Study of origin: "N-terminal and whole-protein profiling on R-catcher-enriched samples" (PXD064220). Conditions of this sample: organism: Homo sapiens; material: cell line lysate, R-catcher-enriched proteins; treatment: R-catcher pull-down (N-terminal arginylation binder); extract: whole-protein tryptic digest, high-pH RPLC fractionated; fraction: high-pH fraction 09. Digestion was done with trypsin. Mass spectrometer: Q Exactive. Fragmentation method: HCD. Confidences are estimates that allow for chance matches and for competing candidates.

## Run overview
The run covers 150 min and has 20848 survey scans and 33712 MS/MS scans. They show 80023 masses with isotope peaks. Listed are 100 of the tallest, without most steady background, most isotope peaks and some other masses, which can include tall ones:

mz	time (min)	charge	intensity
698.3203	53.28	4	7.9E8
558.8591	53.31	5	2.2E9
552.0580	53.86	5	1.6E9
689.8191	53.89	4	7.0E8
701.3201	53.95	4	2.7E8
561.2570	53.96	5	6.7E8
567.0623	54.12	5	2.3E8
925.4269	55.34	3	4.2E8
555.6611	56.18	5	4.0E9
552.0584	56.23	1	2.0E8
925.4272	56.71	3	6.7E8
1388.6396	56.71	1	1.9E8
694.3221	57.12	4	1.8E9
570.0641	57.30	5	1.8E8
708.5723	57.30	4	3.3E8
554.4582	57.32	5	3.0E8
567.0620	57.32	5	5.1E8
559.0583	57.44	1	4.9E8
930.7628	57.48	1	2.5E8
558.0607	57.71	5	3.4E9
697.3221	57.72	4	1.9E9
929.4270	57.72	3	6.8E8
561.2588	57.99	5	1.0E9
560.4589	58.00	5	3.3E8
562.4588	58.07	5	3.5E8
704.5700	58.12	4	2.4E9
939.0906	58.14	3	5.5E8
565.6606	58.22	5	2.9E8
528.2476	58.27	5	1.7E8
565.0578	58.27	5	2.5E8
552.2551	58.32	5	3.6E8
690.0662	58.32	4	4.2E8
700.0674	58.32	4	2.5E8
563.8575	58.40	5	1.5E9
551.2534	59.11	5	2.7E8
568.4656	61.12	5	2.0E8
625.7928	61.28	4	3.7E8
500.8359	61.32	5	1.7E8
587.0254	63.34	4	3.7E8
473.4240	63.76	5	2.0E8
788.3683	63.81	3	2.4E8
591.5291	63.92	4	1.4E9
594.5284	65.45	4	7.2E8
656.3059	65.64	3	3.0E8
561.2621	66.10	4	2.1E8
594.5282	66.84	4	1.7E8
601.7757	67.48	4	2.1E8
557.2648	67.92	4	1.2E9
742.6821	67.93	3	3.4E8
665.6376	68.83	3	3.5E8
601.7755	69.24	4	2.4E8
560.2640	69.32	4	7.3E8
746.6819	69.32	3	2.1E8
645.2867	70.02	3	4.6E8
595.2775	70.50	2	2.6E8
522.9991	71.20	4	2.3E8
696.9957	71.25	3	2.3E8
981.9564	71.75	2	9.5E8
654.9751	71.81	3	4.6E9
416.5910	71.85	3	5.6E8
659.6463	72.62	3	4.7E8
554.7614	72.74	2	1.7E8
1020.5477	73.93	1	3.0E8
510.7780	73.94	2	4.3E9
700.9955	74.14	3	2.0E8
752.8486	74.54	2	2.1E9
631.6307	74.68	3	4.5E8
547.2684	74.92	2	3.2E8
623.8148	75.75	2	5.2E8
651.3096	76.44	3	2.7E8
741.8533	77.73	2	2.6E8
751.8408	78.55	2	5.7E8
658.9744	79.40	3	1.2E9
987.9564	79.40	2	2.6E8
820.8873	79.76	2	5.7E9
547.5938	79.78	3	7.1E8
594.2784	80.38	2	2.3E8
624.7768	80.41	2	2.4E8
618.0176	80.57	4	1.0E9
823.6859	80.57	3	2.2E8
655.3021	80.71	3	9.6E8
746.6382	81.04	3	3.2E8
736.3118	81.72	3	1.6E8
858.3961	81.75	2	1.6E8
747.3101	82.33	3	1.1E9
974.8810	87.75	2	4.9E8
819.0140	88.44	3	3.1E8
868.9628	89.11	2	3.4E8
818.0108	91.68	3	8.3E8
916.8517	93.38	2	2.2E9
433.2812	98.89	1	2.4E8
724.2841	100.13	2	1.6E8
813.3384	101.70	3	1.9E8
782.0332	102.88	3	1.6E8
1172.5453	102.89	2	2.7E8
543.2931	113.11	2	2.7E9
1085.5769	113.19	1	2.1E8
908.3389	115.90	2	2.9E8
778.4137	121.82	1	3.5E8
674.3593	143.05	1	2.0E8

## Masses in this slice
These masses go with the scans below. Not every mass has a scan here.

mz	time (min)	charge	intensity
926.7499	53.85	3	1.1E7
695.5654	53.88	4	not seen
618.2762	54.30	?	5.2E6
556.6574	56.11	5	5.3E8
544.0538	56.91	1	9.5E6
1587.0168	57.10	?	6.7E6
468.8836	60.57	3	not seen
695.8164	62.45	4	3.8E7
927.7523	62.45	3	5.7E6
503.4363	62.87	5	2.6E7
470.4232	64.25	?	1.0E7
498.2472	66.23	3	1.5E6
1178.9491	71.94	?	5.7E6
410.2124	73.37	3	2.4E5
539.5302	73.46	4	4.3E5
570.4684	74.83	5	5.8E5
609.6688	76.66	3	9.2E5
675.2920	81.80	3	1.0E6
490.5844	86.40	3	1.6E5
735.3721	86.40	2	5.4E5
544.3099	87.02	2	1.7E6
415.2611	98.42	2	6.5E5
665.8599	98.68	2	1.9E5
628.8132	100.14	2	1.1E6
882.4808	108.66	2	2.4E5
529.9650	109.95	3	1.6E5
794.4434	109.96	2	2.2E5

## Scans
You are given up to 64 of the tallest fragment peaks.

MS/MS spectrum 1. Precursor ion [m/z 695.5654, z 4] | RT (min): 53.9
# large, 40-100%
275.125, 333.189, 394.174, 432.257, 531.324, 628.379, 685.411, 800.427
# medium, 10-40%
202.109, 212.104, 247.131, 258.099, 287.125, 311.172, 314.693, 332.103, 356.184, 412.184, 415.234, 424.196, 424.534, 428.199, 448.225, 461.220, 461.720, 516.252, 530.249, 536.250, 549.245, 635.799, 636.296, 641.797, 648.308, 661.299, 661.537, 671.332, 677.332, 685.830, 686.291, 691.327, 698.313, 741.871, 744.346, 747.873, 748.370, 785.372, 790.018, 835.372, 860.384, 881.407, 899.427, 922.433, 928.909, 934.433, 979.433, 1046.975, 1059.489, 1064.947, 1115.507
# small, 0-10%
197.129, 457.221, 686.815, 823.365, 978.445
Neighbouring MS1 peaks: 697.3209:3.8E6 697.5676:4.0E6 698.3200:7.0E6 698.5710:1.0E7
First choice: no peptide assigned

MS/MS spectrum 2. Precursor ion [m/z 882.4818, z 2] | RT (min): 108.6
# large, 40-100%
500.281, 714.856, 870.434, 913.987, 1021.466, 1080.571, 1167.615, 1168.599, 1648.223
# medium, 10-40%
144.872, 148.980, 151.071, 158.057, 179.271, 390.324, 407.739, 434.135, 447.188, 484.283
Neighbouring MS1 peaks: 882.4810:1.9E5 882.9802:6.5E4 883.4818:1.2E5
First choice: ALLEGLSPLPSADPEVR (prob. 90%)
Interpreted peaks:
y10: 1080.571
y4: 500.281
y8: 870.434
y11: 1167.615
b5: 484.283

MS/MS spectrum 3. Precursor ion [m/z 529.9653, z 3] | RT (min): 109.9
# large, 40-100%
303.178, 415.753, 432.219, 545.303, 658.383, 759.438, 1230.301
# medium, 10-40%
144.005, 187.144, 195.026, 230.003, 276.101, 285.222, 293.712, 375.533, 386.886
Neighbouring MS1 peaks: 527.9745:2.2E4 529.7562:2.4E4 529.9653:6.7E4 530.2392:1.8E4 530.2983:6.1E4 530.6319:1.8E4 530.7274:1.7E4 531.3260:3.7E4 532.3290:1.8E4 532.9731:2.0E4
First choice: VLM(ox)QELVTLIEQR (prob. 90%)
Interpreted peaks:
y4: 545.303
y6: 759.438
y2: 303.178
y3: 432.219
y5: 658.383
int(M(ox)Q): 276.101

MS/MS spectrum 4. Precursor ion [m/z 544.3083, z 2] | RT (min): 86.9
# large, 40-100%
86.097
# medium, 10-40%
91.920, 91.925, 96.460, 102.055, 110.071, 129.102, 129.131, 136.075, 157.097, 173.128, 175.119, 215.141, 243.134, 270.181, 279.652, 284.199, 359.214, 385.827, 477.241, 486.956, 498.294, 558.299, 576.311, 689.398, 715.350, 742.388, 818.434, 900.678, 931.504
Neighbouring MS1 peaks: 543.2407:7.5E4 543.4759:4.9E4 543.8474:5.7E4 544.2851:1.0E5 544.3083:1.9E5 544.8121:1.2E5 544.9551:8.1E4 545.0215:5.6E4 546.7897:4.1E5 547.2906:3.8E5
First choice: GVLEIVSGASR (prob. 99%)
Interpreted peaks:
Imm-L/I: 86.097
y6: 576.311
a2: 129.102
y5: 477.241
b2: 157.097
int(LE): 243.134
y6-H2O^2: 279.652
Imm-E: 102.055
y8: 818.434
y6-H2O: 558.299
int(LE-CO): 215.141
y1: 175.119
b3: 270.181
y7: 689.398

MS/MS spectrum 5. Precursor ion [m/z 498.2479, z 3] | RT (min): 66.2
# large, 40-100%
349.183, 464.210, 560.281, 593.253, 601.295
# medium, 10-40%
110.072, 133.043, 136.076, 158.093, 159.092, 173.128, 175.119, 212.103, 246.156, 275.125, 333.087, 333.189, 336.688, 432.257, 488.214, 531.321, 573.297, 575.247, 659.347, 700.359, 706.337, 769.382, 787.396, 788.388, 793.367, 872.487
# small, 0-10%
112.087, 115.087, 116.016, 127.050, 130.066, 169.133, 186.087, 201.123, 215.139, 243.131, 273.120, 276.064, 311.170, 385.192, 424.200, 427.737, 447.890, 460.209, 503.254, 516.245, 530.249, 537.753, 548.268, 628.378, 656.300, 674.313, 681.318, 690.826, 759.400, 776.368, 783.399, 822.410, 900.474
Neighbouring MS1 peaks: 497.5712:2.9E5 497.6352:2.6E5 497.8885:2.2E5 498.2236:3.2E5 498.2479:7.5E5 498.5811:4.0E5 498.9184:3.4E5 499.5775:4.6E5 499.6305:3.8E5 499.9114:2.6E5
First choice: ISRDEVSLEDSSR (prob. 99%)
Interpreted peaks:
y5: 593.253
y4: 464.210
y3: 349.183
b5: 601.295
b7: 787.396
y7: 793.367
b7-H2O: 769.382
a2: 173.128
y6: 706.337
y1: 175.119
y5-H2O: 575.247
b6: 700.359
a5: 573.297
y1-NH3: 158.093
a8: 872.487
int(SRDE): 488.214
a7: 759.400
b2: 201.123
y12-H2O^2: 681.318
b8: 900.474
Imm-R-NH3: 112.087
b7-H2O^2: 385.192

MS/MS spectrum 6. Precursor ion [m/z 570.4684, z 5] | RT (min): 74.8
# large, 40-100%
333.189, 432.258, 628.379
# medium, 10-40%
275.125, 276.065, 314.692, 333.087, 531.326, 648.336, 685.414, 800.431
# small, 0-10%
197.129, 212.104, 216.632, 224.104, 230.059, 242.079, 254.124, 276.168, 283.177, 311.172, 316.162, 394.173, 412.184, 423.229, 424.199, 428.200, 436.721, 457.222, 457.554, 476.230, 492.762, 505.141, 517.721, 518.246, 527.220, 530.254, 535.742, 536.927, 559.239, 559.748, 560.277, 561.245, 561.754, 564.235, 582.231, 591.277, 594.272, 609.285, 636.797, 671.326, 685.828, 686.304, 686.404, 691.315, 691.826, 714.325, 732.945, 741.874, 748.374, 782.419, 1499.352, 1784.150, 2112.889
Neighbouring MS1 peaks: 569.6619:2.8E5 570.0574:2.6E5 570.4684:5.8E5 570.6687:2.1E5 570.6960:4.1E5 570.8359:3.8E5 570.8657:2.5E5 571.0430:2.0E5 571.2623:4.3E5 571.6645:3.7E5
First choice: AQEAPRNMVHPNVIC(cam)DGC(cam)NGPVVGTR (prob. 60%)
Interpreted peaks:
y4: 432.258
y3: 333.189
y6: 628.379
y5: 531.326
int(C(cam)DG): 333.087
y6^2: 314.692
int(C(cam)D): 276.065
int(PNV): 311.172
y3-NH3: 316.162
int(PN): 212.104
int(PV): 197.129
y8-NH3: 782.419
y2: 276.168
y4^2: 216.632

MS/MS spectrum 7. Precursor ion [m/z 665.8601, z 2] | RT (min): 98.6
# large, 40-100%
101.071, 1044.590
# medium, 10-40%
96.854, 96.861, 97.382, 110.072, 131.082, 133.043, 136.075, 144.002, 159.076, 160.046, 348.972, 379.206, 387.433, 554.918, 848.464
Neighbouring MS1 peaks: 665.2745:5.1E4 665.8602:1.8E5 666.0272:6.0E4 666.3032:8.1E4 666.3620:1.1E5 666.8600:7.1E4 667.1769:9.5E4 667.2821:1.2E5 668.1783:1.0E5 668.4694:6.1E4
First choice: SAQPVDLQIFGR (prob. 90%)
Interpreted peaks:
y9: 1044.590
Imm-Q: 101.071
a2: 131.082
b2: 159.076
y7: 848.464
y3: 379.206

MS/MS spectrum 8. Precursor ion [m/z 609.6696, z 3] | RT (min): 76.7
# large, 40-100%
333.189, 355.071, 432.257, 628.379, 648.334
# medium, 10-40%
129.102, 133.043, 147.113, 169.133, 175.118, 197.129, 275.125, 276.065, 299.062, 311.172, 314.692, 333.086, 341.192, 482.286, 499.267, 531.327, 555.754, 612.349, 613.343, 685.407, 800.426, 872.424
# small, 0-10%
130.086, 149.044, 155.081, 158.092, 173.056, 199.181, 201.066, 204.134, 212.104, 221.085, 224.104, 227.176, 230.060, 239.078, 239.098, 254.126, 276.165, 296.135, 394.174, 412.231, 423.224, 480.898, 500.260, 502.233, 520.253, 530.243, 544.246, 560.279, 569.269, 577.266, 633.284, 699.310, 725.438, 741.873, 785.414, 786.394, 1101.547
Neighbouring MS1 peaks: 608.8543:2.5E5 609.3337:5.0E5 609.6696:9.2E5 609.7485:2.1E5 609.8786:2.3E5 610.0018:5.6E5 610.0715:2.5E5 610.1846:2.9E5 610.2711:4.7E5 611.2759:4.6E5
First choice: ILKM(ox)LEDQNLISAHGK with an M+1 precursor (prob. 99%)
Interpreted peaks:
y6: 612.349
y14^2: 800.426
y5: 499.267
b3-H2O^2: 169.133
y1: 147.113
y3: 341.192
y1-H2O: 129.102
y1-NH3: 130.086
a2: 199.181
b2: 227.176
y4: 412.231
y2: 204.134
y7: 725.438
b9: 1101.547

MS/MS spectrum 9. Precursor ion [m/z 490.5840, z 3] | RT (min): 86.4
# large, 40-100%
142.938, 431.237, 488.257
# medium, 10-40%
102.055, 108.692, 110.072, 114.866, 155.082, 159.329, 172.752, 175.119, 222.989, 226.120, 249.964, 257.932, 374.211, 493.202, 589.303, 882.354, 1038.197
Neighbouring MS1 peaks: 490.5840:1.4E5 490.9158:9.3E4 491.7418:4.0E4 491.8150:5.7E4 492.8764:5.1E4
First choice: GPDNALLEATGGAAGR (prob. 90%)
Interpreted peaks:
y6: 488.257
y5: 431.237
b2: 155.082
y1: 175.119
y7: 589.303
y4: 374.211
Imm-E: 102.055

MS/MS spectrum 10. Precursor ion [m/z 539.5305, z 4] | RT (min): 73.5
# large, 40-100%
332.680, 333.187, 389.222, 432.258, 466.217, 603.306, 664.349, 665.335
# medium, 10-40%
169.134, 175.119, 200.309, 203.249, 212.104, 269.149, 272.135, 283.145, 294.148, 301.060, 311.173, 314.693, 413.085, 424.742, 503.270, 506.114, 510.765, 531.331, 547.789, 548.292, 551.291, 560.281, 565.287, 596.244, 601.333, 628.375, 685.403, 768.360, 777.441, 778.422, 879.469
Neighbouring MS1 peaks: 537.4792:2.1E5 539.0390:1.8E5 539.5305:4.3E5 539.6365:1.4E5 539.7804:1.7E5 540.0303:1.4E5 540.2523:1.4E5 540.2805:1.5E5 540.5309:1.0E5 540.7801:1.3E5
First choice: RN(deam)GHVVIAGDGQATLGNTVM(ox)K (prob. 95%)
Interpreted peaks:
y6: 665.335
b6^2: 332.680
b6: 664.349
b4: 466.217
b12^2: 603.306
b7^2: 389.222
y7: 778.422
b10^2: 510.765
b5^2: 283.145
y2: 294.148
y6-CH4SO: 601.333
b2: 272.135
b5: 565.287
b8^2: 424.742
b7: 777.441
y8: 879.469

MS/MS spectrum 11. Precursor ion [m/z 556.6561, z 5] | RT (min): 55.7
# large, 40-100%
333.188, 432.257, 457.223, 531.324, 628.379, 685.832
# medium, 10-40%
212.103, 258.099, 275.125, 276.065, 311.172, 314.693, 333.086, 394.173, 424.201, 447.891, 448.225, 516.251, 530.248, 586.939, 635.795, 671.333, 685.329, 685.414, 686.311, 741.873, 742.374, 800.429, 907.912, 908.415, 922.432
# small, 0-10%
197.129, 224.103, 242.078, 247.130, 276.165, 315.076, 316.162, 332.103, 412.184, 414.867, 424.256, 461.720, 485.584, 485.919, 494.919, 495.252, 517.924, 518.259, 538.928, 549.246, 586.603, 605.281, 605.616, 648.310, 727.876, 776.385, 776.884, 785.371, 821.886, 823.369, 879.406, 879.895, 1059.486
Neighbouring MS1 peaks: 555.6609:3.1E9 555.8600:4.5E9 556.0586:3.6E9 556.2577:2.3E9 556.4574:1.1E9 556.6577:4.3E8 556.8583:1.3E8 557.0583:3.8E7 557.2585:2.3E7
First choice: unknown

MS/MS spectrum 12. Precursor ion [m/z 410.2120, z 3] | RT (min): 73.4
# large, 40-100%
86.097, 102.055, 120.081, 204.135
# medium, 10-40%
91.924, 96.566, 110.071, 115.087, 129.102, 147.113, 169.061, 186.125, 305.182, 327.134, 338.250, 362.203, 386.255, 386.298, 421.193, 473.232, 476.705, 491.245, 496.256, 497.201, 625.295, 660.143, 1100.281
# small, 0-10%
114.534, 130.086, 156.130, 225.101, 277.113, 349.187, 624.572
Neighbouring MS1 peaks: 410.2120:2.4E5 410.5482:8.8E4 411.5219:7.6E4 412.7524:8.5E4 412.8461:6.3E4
First choice: KYGFEIEGTGK (prob. 99%)
Interpreted peaks:
Imm-L/I: 86.097
Imm-E: 102.055
Imm-F: 120.081
y2: 204.135
y5: 491.245
y4: 362.203
y1-H2O: 129.102
b5: 625.295
y1: 147.113
y5-H2O: 473.232
y3: 305.182
int(YGFE): 497.201
b4: 496.256
y2-H2O: 186.125
b3: 349.187
y1-NH3: 130.086

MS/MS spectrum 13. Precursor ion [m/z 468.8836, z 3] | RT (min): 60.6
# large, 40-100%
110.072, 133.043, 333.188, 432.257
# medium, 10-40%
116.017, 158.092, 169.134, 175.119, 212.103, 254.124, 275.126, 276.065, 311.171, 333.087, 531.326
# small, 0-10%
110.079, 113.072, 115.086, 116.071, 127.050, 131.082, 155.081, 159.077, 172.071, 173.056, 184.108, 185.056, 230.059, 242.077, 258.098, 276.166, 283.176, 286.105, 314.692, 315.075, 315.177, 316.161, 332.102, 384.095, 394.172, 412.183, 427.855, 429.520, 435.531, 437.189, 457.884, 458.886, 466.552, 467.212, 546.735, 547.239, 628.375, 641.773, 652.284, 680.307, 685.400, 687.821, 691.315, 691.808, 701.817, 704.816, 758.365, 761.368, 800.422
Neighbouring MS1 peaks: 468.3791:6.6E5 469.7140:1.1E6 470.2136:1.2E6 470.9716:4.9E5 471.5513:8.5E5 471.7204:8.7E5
First choice: IC(cam)DGC(cam)NGPVVGTR (prob. 99%)
Interpreted peaks:
y3: 333.188
y4: 432.257
Imm-C(cam): 133.043
y1: 175.119
y1-NH3: 158.092
int(C(cam)DG): 333.087
y5: 531.326
y2: 276.166
int(GC(cam)N): 332.102
y7: 685.400
y3-NH3: 316.161
y6^2: 314.692
y6: 628.375
y3-H2O: 315.177

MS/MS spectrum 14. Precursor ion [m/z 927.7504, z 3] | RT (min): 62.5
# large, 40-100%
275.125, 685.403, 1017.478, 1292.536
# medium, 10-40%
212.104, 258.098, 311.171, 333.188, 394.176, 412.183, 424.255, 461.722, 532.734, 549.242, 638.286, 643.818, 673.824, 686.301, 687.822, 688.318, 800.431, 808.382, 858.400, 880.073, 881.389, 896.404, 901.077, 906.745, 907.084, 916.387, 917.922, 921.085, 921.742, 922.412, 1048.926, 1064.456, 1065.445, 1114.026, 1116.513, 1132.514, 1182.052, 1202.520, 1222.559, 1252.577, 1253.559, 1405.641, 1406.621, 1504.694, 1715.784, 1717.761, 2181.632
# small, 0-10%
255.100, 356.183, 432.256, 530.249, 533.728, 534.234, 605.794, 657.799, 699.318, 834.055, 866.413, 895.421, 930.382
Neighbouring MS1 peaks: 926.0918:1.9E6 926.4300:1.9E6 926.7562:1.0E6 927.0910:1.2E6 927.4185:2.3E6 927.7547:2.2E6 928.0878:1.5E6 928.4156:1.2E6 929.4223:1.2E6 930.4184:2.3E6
First choice: none found

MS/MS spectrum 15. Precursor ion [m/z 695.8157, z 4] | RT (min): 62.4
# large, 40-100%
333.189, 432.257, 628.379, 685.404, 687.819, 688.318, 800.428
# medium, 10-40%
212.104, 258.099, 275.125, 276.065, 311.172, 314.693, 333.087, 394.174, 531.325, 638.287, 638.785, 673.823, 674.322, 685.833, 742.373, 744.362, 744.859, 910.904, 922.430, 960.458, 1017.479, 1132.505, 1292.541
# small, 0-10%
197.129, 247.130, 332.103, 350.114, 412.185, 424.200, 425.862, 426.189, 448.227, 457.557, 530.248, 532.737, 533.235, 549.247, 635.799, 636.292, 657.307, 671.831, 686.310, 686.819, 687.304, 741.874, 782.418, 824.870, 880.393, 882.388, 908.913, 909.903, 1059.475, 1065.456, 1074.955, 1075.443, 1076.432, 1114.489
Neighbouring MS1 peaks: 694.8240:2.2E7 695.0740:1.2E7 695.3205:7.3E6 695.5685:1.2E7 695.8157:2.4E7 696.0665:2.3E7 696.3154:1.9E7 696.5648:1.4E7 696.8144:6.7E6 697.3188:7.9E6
First choice: unidentified

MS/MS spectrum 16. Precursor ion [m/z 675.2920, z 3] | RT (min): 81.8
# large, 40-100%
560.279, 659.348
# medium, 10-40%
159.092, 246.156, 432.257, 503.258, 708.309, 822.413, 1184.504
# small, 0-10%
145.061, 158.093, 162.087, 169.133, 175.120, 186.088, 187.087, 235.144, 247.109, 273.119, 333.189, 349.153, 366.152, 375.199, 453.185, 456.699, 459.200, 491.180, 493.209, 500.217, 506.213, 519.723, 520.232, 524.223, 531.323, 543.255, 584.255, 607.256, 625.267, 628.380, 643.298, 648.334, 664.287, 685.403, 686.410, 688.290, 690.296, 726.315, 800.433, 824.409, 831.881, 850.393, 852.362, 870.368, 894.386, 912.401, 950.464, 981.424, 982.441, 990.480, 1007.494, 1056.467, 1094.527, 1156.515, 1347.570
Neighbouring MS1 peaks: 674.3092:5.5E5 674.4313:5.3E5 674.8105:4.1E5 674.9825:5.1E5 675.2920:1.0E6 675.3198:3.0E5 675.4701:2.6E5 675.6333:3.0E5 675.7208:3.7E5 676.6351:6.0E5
First choice: GGSSFGGGSGFSGGGFGGGGFGGGR (prob. 55%)
Interpreted peaks:
y1: 175.120
b8: 607.256
y1-NH3: 158.093
y12: 982.441
b6: 493.209
y13^2: 520.232

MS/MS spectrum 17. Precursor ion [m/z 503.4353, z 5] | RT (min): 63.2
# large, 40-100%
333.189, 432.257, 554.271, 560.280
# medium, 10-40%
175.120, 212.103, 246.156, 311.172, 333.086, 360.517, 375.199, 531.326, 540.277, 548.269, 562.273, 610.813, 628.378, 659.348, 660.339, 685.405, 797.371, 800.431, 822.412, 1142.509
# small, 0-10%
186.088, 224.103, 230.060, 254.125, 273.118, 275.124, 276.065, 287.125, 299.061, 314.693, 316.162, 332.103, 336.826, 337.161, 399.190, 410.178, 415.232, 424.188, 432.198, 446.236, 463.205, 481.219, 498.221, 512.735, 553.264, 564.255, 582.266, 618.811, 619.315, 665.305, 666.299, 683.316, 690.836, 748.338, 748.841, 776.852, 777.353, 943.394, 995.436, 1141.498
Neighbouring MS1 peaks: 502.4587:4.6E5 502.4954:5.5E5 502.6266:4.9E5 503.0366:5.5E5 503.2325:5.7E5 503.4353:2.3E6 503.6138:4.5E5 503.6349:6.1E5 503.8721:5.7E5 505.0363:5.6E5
First choice: N(deam)NYRNAHSATTWSGQYVGGAEAR with an M+2 precursor (prob. 50%); else NN(deam)YRNAHSATTWSGQYVGGAEAR with an M+2 precursor (prob. 25%); else NNYRN(deam)AHSATTWSGQYVGGAEAR with an M+2 precursor (prob. 10%)
Interpreted peaks, assuming the first:
y6: 560.280
y7: 659.348
y1: 175.120
y2: 246.156
y8: 822.412
y3: 375.199
int(SGQ): 273.118
int(GGA): 186.088
b4^2: 275.124
y4: 446.236
int(NAHS): 410.178

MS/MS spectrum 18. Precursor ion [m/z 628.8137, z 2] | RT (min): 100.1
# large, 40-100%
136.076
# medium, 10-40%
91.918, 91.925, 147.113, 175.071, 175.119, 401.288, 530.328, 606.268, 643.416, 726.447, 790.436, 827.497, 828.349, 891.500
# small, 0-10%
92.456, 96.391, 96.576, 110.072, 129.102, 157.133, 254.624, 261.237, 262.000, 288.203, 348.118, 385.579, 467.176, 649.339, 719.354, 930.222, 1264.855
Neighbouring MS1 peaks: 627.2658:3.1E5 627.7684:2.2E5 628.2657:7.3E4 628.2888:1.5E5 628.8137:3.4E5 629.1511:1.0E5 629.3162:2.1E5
First choice: DSYTM(ox)LEILR (prob. 99%)
Interpreted peaks:
Imm-Y: 136.076
y5: 643.416
y1: 175.119
y4: 530.328
y6: 790.436
y7-CH4SO: 827.497
y6-CH4SO: 726.447
y7: 891.500
y3: 401.288
a2: 175.071
y2: 288.203
b3-H2O: 348.118
b4: 467.176

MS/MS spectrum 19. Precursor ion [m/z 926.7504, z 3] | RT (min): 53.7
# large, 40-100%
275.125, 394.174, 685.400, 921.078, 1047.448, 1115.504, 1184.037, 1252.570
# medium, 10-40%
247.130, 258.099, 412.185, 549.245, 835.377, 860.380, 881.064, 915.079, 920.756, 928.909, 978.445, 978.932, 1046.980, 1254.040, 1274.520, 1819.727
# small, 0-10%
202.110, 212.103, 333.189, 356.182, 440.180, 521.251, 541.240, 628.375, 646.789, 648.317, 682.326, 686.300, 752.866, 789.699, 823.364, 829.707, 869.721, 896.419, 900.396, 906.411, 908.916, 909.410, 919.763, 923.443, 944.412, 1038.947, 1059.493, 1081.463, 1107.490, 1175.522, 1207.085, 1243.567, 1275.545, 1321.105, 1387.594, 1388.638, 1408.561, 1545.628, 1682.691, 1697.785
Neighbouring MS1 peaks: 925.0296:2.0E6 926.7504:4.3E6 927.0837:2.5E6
First choice: KYC(cam)PHHVGHYLGM(ox)DVHDTPDMPR (prob. 65%); else KYC(cam)PHHVGHYLGMDVHDTPDM(ox)PR (prob. 20%)
Interpreted peaks, assuming the first:
b4^2: 275.125
y19^2: 1115.504
parent-NH3^3: 921.078
y18^2: 1046.980
b21^2: 1254.040
y16^2: 928.909
b6^2: 412.185
y17^2: 978.445
b4: 549.245
parent-H2O^3: 920.756
b6: 823.364
a4: 521.251
y3^2: 202.110
b5: 686.300
y15^2: 900.396

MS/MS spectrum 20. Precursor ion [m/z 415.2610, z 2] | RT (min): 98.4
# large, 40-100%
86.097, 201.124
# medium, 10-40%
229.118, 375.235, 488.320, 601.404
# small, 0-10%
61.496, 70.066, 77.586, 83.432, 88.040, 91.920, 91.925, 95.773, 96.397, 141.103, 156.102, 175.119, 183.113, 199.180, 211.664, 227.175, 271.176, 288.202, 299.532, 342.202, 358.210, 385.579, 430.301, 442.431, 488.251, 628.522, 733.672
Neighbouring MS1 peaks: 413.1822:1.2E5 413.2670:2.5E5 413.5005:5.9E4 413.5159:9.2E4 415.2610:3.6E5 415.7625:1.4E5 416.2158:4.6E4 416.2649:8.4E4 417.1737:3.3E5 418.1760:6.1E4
First choice: DILISLR (prob. 30%); else DLLLSLR (prob. 30%); else DLILSLR (prob. 30%)
Interpreted peaks, assuming the first:
a2: 201.124
Imm-L/I: 86.097
y5: 601.404
y4: 488.320
b2: 229.118
y3: 375.235
y1: 175.119
int(IL-CO): 199.180
y3-NH3: 358.210
a1: 88.040
b3: 342.202
y2-NH3: 271.176
int(IL): 227.175
y2: 288.202

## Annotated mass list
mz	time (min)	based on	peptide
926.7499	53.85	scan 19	KYC(cam)PHHVGHYLGM(ox)DVHDTPDMPR (site uncertain)
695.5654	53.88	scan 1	not assigned
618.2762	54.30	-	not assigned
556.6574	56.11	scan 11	not assigned
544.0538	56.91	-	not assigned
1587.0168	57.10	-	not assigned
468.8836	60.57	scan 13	IC(cam)DGC(cam)NGPVVGTR
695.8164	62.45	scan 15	not assigned
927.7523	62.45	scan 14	not assigned
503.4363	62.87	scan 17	N(deam)NYRNAHSATTWSGQYVGGAEAR with an M+2 precursor (uncertain)
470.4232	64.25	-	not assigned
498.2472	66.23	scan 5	ISRDEVSLEDSSR
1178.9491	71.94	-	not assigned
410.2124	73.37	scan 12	KYGFEIEGTGK
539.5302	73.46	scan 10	RN(deam)GHVVIAGDGQATLGNTVM(ox)K
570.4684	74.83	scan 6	AQEAPRNMVHPNVIC(cam)DGC(cam)NGPVVGTR (uncertain)
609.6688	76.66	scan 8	ILKM(ox)LEDQNLISAHGK with an M+1 precursor
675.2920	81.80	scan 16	GGSSFGGGSGFSGGGFGGGGFGGGR (uncertain)
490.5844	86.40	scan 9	GPDNALLEATGGAAGR
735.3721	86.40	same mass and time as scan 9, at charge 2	GPDNALLEATGGAAGR
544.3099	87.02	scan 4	GVLEIVSGASR
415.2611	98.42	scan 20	DILISLR (I or L uncertain)
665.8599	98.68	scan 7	SAQPVDLQIFGR
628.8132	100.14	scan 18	DSYTM(ox)LEILR
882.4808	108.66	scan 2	ALLEGLSPLPSADPEVR
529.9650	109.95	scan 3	VLM(ox)QELVTLIEQR
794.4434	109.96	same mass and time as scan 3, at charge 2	VLM(ox)QELVTLIEQR